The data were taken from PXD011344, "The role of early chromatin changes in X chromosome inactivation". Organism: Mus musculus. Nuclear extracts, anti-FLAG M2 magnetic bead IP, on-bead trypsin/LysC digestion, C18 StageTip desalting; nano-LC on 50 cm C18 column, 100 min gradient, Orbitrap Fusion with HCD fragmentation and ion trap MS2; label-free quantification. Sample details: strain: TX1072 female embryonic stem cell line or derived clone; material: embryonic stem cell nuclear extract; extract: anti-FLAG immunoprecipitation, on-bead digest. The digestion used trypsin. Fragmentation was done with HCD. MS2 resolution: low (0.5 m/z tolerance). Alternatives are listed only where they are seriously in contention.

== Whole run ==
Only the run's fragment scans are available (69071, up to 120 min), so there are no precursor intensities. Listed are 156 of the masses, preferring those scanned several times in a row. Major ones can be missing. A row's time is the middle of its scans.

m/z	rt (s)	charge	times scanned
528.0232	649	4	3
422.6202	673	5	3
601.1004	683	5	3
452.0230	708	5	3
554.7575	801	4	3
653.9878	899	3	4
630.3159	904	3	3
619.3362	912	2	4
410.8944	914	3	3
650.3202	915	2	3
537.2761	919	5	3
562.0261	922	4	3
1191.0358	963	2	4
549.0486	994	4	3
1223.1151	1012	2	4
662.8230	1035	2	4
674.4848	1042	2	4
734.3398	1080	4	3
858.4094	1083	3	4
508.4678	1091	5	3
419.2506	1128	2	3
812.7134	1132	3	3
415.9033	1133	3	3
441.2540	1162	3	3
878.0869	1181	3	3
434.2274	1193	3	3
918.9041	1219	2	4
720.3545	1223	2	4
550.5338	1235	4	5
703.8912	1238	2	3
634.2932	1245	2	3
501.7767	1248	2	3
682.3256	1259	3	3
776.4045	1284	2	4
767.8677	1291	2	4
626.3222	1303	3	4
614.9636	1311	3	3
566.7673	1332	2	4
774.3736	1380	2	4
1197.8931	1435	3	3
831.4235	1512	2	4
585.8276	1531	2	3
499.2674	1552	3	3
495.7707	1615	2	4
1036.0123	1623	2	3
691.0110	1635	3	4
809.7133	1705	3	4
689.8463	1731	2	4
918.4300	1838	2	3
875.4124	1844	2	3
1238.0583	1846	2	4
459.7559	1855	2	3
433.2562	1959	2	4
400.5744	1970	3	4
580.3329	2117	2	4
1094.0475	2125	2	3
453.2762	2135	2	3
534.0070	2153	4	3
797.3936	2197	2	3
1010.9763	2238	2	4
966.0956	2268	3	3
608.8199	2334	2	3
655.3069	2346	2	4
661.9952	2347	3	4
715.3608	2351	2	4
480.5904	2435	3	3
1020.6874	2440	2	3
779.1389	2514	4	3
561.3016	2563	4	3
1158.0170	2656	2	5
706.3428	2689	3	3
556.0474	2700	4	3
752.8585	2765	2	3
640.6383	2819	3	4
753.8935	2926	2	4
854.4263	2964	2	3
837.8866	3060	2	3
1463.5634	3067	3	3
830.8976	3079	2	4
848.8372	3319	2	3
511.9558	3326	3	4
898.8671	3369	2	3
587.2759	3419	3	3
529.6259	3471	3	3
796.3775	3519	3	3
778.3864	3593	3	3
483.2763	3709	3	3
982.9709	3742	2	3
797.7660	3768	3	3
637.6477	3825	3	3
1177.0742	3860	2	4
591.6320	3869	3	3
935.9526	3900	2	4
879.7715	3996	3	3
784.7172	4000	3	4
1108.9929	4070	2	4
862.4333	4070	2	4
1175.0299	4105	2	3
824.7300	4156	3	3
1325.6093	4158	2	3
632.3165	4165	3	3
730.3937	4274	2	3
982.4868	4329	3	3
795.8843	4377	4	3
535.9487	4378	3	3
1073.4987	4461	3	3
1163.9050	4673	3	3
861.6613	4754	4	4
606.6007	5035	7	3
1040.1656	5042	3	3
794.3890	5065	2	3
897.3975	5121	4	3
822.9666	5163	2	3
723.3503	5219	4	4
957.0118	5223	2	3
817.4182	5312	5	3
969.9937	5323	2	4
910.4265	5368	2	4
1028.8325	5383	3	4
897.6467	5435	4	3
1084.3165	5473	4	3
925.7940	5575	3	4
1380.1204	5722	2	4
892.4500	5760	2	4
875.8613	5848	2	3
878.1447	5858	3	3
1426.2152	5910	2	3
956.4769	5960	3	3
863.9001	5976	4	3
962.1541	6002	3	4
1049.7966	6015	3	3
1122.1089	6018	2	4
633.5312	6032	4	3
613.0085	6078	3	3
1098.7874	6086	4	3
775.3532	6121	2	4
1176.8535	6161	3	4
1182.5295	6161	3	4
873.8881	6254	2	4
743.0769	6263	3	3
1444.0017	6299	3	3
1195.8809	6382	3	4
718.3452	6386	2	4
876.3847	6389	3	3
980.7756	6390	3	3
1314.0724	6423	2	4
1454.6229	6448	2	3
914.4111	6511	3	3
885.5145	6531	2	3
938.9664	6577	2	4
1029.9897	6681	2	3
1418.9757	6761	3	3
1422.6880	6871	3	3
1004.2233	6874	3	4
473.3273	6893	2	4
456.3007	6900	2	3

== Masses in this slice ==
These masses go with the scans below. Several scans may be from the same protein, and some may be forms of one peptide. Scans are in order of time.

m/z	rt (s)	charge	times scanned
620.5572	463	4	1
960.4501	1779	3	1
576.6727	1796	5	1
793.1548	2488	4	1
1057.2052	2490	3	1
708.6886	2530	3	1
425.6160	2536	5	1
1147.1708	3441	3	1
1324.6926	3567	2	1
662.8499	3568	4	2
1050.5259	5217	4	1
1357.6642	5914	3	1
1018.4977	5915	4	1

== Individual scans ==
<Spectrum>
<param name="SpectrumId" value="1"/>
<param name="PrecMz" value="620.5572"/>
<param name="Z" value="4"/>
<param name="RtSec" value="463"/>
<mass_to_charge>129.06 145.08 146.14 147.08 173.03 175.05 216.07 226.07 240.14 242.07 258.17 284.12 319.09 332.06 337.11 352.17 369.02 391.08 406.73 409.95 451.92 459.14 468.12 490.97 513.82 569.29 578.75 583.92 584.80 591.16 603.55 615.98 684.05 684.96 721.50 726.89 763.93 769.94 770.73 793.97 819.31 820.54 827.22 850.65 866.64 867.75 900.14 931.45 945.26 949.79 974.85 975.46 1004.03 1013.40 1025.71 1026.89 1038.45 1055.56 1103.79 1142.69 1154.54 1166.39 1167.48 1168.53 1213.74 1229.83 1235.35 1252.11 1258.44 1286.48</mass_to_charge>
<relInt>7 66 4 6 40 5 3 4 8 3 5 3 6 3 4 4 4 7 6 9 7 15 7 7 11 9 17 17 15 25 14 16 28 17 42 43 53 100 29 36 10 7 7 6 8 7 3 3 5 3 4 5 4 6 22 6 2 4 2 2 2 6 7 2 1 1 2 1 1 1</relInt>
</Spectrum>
Proposed sequence: TAEQTSEGRPKKPSYVEAESER 99%
Source protein: Protein cordon-bleu (Cobl, Q5NBX1)
Matched peaks:
175.05: y1
391.08: y3
591.16: y5
819.31: y7
409.95: y7++
1166.39: y10
583.92: y10++
931.45: y16++
974.85: y17++
1025.71: y18++
684.05: y18+++
726.89: y19+++
769.94: y20+++
173.03: b2
284.12: b3-H2O
1167.48: b11-H2O
145.08: a2

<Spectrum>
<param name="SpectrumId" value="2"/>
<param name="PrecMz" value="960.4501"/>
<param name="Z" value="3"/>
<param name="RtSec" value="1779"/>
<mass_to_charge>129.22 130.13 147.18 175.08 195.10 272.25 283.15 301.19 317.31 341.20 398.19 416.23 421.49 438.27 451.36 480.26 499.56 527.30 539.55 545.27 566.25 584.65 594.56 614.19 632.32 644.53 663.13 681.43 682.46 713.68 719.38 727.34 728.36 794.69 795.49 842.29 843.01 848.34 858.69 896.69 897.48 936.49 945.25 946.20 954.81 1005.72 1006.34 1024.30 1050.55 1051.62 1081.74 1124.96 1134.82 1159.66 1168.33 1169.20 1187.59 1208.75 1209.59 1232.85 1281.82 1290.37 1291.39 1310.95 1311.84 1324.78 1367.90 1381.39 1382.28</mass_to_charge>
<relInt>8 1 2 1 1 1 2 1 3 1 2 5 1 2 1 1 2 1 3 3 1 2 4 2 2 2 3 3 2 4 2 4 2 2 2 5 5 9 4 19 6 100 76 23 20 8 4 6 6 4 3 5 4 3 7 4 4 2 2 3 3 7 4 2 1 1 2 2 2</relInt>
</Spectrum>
Proposed sequence: DGKDESSNSAPPPWSHHGQALGGSYGLK 99%
Source protein: Protein cordon-bleu (Cobl, Q5NBX1)
Matched peaks:
147.18: y1
317.31: y3
681.43: y7
1050.55: y11
1187.59: y12
896.69: y17++
945.25: y18++
1024.30: y20++
1232.85: y24++
1290.37: y25++
416.23: b4
545.27: b5
719.38: b7
129.22: y1-H2O
283.15: b3-H2O
614.19: b6-H2O
848.34: y16++ or y9-NH3
954.81: precursor-H2O+++
682.46: y7 iso1
1051.62: y11 iso1

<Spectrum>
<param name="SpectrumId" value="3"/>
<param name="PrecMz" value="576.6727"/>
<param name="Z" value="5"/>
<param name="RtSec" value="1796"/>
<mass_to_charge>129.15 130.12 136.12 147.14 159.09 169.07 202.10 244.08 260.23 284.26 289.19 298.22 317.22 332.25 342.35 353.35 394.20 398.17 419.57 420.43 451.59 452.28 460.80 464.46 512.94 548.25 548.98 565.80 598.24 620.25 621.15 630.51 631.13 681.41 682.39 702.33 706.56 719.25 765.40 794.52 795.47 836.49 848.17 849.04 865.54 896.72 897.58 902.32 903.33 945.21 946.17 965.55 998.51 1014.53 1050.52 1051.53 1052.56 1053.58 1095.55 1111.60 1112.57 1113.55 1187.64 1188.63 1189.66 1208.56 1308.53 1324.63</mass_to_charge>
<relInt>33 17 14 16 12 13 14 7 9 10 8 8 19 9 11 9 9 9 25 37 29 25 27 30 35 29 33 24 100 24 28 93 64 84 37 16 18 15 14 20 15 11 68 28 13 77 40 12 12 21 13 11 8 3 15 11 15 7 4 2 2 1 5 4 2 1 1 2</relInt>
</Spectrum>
Same neutral mass as scan 2, in a different charge state and at about the same time. Recurring here: that scan's b7, y1, y3, y7, y11, y12, y17++ and y18++.
Proposed sequence: DGKDESSNSAPPPWSHHGQALGGSYGLK 99%
Source protein: Protein cordon-bleu (Cobl, Q5NBX1)
Matched peaks:
147.14: y1
260.23: y2
317.22: y3
681.41: y7
794.52: y8
865.54: y9
1050.52: y11
1187.64: y12
1324.63: y13
706.56: y14++
848.17: y16++
565.80: y16+++
896.72: y17++
598.24: y17+++
945.21: y18++
630.51: y18+++
719.25: b7
460.80: b9++
129.15: y1-H2O
702.33: b7-NH3
902.32: b9-H2O
284.26: b3-NH3 or y5++
398.17: b4-H2O or y8++
903.33: b9-NH3 or y26+++
136.12: immonium Y
159.09: immonium W
682.39: y7 iso1
1051.53: y11 iso1
1188.63: y12 iso1

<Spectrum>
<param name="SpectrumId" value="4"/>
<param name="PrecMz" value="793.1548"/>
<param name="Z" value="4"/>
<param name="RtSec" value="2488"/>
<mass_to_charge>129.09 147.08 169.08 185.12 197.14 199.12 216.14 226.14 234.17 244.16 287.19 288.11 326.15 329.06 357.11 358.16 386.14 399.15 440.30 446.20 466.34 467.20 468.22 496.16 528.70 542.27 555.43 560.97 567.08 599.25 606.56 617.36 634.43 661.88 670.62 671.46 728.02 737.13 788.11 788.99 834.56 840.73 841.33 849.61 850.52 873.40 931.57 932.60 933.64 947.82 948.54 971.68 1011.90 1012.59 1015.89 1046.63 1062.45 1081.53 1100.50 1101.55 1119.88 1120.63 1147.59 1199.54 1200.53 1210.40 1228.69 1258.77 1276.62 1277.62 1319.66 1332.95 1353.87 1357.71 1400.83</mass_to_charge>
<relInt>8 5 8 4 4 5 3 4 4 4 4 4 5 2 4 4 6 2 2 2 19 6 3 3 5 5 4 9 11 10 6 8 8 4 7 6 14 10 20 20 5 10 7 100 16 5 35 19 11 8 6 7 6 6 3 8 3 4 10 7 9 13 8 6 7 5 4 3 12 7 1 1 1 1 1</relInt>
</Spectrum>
Proposed sequence: KRNQPTLANTSENENPVETDPTVTSLVSK 99%
Source protein: Protein cordon-bleu (Cobl, Q5NBX1)
Matched peaks:
147.08: y1
234.17: y2
634.43: y6
834.56: y8
931.57: y9
466.34: y9++
1046.63: y10
1147.59: y11
1276.62: y12
737.13: y14++
399.15: b3
849.61: b15++
599.25: b16+++
947.82: b17++
1062.45: b19++
1119.88: b20++
129.09: y1-H2O
216.14: y2-H2O
617.36: y6-NH3
1258.77: y12-H2O
560.97: b15-H2O+++ or b15-NH3+++
728.02: b13++ or y14-H2O++
932.60: y9 iso1
1277.62: y12 iso1

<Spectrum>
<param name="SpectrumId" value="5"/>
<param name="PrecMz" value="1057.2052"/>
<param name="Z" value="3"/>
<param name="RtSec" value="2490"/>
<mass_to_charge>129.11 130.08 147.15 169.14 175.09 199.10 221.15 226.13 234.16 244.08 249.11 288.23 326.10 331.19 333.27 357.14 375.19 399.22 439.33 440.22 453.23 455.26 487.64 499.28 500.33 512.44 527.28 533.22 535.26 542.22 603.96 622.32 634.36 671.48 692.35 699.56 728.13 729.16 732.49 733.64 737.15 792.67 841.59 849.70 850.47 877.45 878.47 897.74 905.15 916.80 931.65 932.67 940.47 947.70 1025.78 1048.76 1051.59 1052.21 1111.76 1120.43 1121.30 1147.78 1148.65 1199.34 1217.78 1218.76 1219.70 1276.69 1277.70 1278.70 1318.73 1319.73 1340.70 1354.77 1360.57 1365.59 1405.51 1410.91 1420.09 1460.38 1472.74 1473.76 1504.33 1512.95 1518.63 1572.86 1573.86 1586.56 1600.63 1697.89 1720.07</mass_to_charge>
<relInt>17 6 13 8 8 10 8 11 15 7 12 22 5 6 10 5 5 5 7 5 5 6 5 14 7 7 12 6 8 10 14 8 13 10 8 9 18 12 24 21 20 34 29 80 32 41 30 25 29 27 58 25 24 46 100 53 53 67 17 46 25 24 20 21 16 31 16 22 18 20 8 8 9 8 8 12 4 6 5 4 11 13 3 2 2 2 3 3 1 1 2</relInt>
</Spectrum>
Same neutral mass as scan 4, at another charge and at about the same time. Recurring here: that scan's b17++, y1, y2, y6, y9, y11, y12 and y14++.
Proposed sequence: KRNQPTLANTSENENPVETDPTVTSLVSK 99%
Source protein: Protein cordon-bleu (Cobl, Q5NBX1)
Matched peaks:
147.15: y1
234.16: y2
333.27: y3
533.22: y5
634.36: y6
931.65: y9
1147.78: y11
1276.69: y12
1472.74: y14
737.15: y14++
399.22: b3
527.28: b4
455.26: b8++
512.44: b9++
1340.70: b12
792.67: b14++
1697.89: b15
849.70: b15++
947.70: b17++
1120.43: b20++
129.11: y1-H2O
728.13: b13++ or y14-H2O++
1051.59: precursor-H2O+++
932.67: y9 iso1
1148.65: y11 iso1
1277.70: y12 iso1

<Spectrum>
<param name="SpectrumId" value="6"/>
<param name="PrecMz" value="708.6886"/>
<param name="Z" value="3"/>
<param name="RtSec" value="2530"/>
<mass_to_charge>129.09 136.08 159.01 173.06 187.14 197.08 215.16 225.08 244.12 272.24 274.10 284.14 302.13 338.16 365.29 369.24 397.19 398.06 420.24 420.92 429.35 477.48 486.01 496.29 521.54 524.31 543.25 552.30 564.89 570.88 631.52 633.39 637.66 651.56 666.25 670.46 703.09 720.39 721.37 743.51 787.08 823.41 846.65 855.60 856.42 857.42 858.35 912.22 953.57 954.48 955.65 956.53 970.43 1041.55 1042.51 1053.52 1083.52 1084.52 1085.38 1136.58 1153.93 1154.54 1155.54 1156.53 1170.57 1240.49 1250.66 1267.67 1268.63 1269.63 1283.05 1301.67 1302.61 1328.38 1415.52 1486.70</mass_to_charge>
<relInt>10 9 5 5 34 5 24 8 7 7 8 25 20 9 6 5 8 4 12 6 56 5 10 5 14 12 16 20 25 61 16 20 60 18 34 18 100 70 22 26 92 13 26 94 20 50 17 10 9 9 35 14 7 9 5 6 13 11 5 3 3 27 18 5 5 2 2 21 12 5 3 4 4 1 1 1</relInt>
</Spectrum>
Proposed sequence: DVSLHSALMEAIHSSGGREK 99%
Source protein: Protein cordon-bleu (Cobl, Q5NBX1)
Matched peaks:
633.39: y6
720.39: y7
857.42: y8
429.35: y8++
970.43: y9
486.01: y9++
1041.55: y10
521.54: y10++
1170.57: y11
1301.67: y12
651.56: y12++
743.51: y14++
496.29: y14+++
787.08: y15++
855.60: y16++
570.88: y16+++
912.22: y17++
955.65: y18++
637.66: y18+++
670.46: y19+++
215.16: b2
302.13: b3
552.30: b5
823.41: b8
1083.52: b10
1154.54: b11
1267.67: b12
129.09: y1-H2O
953.57: y9-NH3
197.08: b2-H2O
284.14: b3-H2O
397.19: b4-H2O
1136.58: b11-H2O
187.14: a2
524.31: a5
846.65: y16-H2O++ or b17++
721.37: y7 iso1
858.35: y8 iso1
1042.51: y10 iso1
1084.52: b10 iso1
1155.54: b11 iso1
1268.63: b12 iso1

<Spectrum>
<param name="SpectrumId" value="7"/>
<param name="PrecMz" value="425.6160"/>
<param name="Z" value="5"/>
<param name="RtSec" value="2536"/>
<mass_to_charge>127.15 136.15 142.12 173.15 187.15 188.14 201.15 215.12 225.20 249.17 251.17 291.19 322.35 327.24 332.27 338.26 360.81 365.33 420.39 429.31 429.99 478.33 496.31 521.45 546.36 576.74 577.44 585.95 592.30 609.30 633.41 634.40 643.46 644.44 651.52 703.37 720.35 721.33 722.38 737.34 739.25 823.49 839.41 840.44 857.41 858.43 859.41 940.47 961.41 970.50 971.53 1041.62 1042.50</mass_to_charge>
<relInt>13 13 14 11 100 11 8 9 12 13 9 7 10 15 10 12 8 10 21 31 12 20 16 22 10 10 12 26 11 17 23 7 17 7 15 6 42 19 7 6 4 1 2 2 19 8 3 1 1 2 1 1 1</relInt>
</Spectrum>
Same neutral mass as scan 6, in a different charge state and at about the same time. The peaks in common include that scan's y6, y7, y8, y8++, y9, y10, y10++ and y12++.
Proposed sequence: DVSLHSALMEAIHSSGGREK 99%
Source protein: Protein cordon-bleu (Cobl, Q5NBX1)
Matched peaks:
546.36: y5
633.41: y6
720.35: y7
360.81: y7++
857.41: y8
429.31: y8++
970.50: y9
1041.62: y10
521.45: y10++
585.95: y11++
651.52: y12++
215.12: b2
823.49: b8
839.41: y8-H2O
840.44: y8-NH3
737.34: b14-H2O++
187.15: a2
721.33: y7 iso1
858.43: y8 iso1
971.53: y9 iso1

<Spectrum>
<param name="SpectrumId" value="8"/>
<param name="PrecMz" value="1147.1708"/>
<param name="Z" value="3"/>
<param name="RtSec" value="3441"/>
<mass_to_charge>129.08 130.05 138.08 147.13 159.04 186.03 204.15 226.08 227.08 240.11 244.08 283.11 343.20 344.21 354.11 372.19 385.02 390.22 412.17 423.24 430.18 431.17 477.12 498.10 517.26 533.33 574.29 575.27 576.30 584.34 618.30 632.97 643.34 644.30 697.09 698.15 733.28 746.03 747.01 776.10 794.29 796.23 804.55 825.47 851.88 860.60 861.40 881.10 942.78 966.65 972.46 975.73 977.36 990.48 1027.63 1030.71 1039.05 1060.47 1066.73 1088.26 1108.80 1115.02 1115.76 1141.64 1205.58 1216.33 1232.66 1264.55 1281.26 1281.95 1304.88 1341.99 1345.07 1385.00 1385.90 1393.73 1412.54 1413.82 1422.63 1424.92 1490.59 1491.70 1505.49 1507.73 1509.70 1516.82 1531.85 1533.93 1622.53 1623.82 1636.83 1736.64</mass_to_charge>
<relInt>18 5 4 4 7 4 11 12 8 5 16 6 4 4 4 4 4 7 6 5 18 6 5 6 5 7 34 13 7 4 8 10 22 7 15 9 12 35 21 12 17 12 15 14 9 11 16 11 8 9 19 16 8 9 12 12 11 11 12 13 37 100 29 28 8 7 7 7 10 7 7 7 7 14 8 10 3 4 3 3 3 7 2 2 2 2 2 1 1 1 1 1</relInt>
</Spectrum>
Proposed sequence: DKWSTDQEDGSDQDLAGTPELGPQKS[+79.9663]PSWGK 95%
Source protein: Protein cordon-bleu (Cobl, Q5NBX1)
Matched peaks:
147.13: y1
204.15: y2
390.22: y3
477.12: y4
574.29: y5
1264.55: y11
632.97: y11++
1393.73: y12
1490.59: y13
746.03: y13++
1108.80: y30+++
244.08: b2
430.18: b3
517.26: b4
618.30: b5
733.28: b6
861.40: b7
990.48: b8
804.55: b14++
129.08: y1-H2O
186.03: y2-H2O
372.19: y3-H2O
643.34: y6-H3PO4
776.10: y15-H3PO4++
1281.26: y24-H2O++
1345.07: y25-H2O++
226.08: b2-H2O
412.17: b3-H2O
972.46: b8-H2O
1385.00: b26-H3PO4++
860.60: y16++ or y24+++
1088.26: b20++ or b9-NH3
159.04: immonium W
575.27: y5 iso1
644.30: y6-H3PO4 iso1

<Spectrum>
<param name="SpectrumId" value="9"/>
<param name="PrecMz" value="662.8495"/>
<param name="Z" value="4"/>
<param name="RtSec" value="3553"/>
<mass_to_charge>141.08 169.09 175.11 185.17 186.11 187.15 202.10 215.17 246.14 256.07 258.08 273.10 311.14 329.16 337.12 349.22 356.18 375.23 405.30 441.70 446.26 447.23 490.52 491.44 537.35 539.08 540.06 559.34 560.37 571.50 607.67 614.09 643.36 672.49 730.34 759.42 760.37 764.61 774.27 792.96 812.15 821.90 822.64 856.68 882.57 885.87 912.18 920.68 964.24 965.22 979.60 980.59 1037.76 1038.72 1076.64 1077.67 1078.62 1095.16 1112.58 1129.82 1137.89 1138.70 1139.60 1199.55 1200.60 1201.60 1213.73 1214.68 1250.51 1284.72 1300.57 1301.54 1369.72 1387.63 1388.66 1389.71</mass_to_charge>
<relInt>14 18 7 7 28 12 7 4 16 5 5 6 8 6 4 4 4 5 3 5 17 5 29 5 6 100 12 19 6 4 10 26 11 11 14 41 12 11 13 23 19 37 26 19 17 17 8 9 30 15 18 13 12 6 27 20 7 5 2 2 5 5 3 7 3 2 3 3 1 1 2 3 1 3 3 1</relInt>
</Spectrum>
Proposed sequence: ANSTSNFSQALDKAHPPPLLLAEAR 99%
Source protein: Protein cordon-bleu (Cobl, Q5NBX1)
Matched peaks:
175.11: y1
246.14: y2
375.23: y3
446.26: y4
559.34: y5
672.49: y6
882.57: y8
441.70: y8++
979.60: y9
490.52: y9++
1076.64: y10
539.08: y10++
1213.73: y11
607.67: y11++
1284.72: y12
764.61: y14++
856.68: y16++
920.68: y17++
614.09: y17+++
964.24: y18++
1037.76: y19++
730.34: y20+++
759.42: y21+++
792.96: y22+++
821.90: y23+++
186.11: b2
273.10: b3
812.15: y15-H2O++
169.09: b2-NH3
256.07: b3-NH3
356.18: b4-H2O
643.36: y12++ or y18+++
447.23: y4 iso1
560.37: y5 iso1
980.59: y9 iso1
1077.67: y10 iso1

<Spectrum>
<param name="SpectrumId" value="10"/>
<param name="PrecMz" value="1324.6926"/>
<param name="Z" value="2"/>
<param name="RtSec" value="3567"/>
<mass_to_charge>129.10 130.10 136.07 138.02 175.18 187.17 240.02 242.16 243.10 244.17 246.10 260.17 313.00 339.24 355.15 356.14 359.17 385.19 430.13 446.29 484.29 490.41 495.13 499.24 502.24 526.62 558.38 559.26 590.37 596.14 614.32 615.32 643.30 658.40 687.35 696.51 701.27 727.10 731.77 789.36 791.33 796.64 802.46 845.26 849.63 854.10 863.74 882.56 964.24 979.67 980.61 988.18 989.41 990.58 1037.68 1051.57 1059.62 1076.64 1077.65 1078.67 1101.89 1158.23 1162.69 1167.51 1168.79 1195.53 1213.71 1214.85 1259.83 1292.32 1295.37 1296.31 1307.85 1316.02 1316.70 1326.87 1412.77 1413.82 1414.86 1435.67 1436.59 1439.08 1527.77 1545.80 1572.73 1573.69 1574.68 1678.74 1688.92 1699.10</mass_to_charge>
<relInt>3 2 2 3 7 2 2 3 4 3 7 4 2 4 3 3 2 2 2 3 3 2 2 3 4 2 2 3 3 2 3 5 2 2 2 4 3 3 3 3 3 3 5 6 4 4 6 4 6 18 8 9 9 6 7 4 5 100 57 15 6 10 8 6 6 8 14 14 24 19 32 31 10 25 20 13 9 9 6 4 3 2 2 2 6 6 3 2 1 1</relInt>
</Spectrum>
Same neutral mass as scan 9, at another charge and at about the same time. Shared peaks include that scan's y4, y5, y8, y9, y10, y11, y18++ and y19++.
Proposed sequence: ANSTSNFSQALDKAHPPPLLLAEAR 99%
Source protein: Protein cordon-bleu (Cobl, Q5NBX1)
Matched peaks:
175.18: y1
246.10: y2
446.29: y4
559.26: y5
882.56: y8
979.67: y9
1076.64: y10
1213.71: y11
1412.77: y13
1527.77: y14
964.24: y18++
1037.68: y19++
1435.67: b14
1572.73: b15
1059.62: y10-NH3
356.14: b4-H2O
558.38: b6-NH3
791.33: b8-H2O
1316.02: precursor-H2O++
980.61: y9 iso1
1077.65: y10 iso1
1413.82: y13 iso1
1436.59: b14 iso1
1573.69: b15 iso1

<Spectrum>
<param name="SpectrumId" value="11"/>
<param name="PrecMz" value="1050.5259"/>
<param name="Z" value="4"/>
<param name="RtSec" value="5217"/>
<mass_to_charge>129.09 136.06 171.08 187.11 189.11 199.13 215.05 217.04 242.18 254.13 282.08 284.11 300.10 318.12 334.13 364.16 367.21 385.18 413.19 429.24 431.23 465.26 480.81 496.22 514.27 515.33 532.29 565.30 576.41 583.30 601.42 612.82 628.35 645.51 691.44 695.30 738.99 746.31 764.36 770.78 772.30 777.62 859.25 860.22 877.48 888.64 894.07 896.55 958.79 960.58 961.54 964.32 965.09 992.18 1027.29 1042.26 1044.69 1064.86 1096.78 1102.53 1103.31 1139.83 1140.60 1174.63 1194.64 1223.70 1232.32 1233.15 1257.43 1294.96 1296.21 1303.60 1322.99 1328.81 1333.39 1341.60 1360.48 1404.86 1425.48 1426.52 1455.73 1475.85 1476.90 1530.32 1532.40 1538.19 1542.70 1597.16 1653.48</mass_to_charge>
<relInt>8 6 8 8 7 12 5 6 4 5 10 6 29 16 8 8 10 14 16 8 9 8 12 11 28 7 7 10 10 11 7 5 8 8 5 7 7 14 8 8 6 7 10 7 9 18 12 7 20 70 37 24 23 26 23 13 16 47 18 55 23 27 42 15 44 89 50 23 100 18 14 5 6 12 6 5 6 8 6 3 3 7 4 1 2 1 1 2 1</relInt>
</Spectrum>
Proposed sequence: ESTLTSYIILQTEEKPSSLSTDGQDADDTLPSSIFGPKK 99%
Source protein: Protein cordon-bleu (Cobl, Q5NBX1)
Matched peaks:
429.24: y4
215.05: y4++
576.41: y5
960.58: y9
480.81: y9++
1174.63: y11
645.51: y12++
1404.86: y13
888.64: y17++
1096.78: y21++
1232.32: y24++
1425.48: y27++
1064.86: y30+++
1102.53: y31+++
1194.64: y33+++
1257.43: y35+++
1294.96: y36+++
217.04: b2
318.12: b3
431.23: b4
532.29: b5
1455.73: b27++
129.09: y1-H2O
199.13: b2-H2O
300.10: b3-H2O
413.19: b4-H2O
514.27: b5-H2O
601.42: b6-H2O
764.36: b7-H2O
877.48: b8-H2O
189.11: a2
1139.83: y22++ or y32+++
1296.21: y25++ or b24-H2O++
136.06: immonium Y
515.33: b5-H2O iso1
961.54: y9 iso1

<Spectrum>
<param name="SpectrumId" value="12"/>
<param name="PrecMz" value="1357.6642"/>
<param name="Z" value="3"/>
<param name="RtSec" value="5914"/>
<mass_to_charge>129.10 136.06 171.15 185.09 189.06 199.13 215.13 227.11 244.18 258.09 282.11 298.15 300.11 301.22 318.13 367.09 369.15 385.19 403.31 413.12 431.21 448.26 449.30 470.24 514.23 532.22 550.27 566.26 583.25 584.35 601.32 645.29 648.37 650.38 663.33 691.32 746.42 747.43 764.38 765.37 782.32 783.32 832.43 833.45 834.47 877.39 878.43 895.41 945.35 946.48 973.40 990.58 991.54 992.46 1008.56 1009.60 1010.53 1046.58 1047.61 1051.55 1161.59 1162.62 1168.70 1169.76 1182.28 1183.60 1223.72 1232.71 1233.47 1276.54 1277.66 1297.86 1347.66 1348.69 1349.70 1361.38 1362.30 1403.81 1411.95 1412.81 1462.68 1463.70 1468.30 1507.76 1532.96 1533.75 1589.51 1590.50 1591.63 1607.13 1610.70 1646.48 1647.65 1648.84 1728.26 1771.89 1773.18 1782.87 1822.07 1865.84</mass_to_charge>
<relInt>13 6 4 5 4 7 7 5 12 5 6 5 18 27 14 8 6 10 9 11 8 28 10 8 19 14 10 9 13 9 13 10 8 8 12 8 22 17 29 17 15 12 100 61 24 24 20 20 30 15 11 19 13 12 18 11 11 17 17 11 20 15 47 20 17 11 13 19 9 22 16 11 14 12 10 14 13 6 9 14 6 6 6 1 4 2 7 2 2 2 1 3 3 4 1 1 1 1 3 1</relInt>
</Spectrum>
Compared with scan 11, the neutral mass is about 128.10 Da lighter. Shared peaks include scan 11's b3, b4 and b5. Shifted by that mass: scan 11's y4 to 301.22 (y3 here), y5 to 448.26 (y4 here), y9 to 832.43 (y8 here), y11 to 1046.58 (y10 here), y13 to 1276.54 (y12 here).
Proposed sequence: ESTLTSYIILQTEEKPSSLSTDGQDADDTLPSSIFGPK 99%
Source protein: Protein cordon-bleu (Cobl, Q5NBX1)
Matched peaks:
244.18: y2
301.22: y3
448.26: y4
648.37: y6
832.43: y8
945.35: y9
1046.58: y10
1161.59: y11
1276.54: y12
1347.66: y13
1361.38: y26++
1411.95: y27++
318.13: b3
431.21: b4
532.22: b5
782.32: b7
895.41: b8
1008.56: b9
129.10: y1-H2O
227.11: y2-NH3
199.13: b2-H2O
300.11: b3-H2O
413.12: b4-H2O
514.23: b5-H2O
601.32: b6-H2O
764.38: b7-H2O
877.39: b8-H2O
990.58: b9-H2O
189.06: a2
136.06: immonium Y
449.30: y4 iso1
765.37: b7-H2O iso1
833.45: y8 iso1
946.48: y9 iso1
991.54: b9-H2O iso1
1009.60: b9 iso1
1162.62: y11 iso1
1277.66: y12 iso1
1348.69: y13 iso1

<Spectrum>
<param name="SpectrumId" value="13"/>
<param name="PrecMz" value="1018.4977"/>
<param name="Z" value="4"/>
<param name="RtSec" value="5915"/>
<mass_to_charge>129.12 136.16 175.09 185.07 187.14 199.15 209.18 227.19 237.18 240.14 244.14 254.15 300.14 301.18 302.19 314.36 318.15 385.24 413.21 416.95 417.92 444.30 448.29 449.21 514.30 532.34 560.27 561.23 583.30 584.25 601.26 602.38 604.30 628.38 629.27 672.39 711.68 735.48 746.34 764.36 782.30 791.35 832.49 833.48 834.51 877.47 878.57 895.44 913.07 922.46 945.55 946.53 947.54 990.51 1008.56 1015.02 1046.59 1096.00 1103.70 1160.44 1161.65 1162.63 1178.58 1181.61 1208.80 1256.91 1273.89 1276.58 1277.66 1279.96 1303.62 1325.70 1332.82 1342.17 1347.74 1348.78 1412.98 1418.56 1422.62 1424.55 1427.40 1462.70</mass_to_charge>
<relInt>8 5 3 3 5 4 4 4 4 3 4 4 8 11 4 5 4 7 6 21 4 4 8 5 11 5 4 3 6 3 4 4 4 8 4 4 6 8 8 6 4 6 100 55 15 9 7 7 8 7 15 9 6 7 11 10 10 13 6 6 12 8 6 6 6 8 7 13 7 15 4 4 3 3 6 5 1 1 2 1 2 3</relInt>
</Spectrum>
The same neutral mass as scan 12, at another charge and at about the same time. Shared peaks include that scan's y3, y4, y8, y9, y10, y11, y12 and y13.
Proposed sequence: ESTLTSYIILQTEEKPSSLSTDGQDADDTLPSSIFGPK 90%
Source protein: Protein cordon-bleu (Cobl, Q5NBX1)
Matched peaks:
244.14: y2
301.18: y3
448.29: y4
735.48: y7
832.49: y8
416.95: y8++
945.55: y9
1046.59: y10
1161.65: y11
1276.58: y12
1347.74: y13
1462.70: y14
318.15: b3
532.34: b5
782.30: b7
895.44: b8
1008.56: b9
129.12: y1-H2O
227.19: y2-NH3
199.15: b2-H2O
300.14: b3-H2O
413.21: b4-H2O
514.30: b5-H2O
601.26: b6-H2O
764.36: b7-H2O
877.47: b8-H2O
990.51: b9-H2O
1103.70: b10-H2O
1332.82: b12-H2O
1096.00: b20-H2O++ or b20-NH3++
1279.96: y36-H2O+++ or y36-NH3+++
136.16: immonium Y
833.48: y8 iso1
946.53: y9 iso1
1162.63: y11 iso1
1277.66: y12 iso1
1348.78: y13 iso1

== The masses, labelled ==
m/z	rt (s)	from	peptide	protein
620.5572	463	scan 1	TAEQTSEGRPKKPSYVEAESER	Cobl
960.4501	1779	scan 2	DGKDESSNSAPPPWSHHGQALGGSYGLK	Cobl
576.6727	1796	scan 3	DGKDESSNSAPPPWSHHGQALGGSYGLK	Cobl
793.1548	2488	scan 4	KRNQPTLANTSENENPVETDPTVTSLVSK	Cobl
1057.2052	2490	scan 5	KRNQPTLANTSENENPVETDPTVTSLVSK	Cobl
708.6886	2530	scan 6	DVSLHSALMEAIHSSGGREK	Cobl
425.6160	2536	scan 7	DVSLHSALMEAIHSSGGREK	Cobl
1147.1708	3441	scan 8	DKWSTDQEDGSDQDLAGTPELGPQKS[+79.9663]PSWGK	Cobl
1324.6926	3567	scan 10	ANSTSNFSQALDKAHPPPLLLAEAR	Cobl
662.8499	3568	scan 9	ANSTSNFSQALDKAHPPPLLLAEAR	Cobl
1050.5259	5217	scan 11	ESTLTSYIILQTEEKPSSLSTDGQDADDTLPSSIFGPKK	Cobl
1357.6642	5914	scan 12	ESTLTSYIILQTEEKPSSLSTDGQDADDTLPSSIFGPK	Cobl
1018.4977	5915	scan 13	ESTLTSYIILQTEEKPSSLSTDGQDADDTLPSSIFGPK	Cobl

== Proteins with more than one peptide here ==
- Scans 1, 2, 3, 4, 5, 6, 7, 8, 9, 10, 11, 12 and 13: 8 peptides of Protein cordon-bleu (Cobl, Q5NBX1). These scans cover residues 505-535, 684-712, 750-777, 1082-1106, 1131-1169, 1182-1201 and 1205-1226 of its 1337 residues.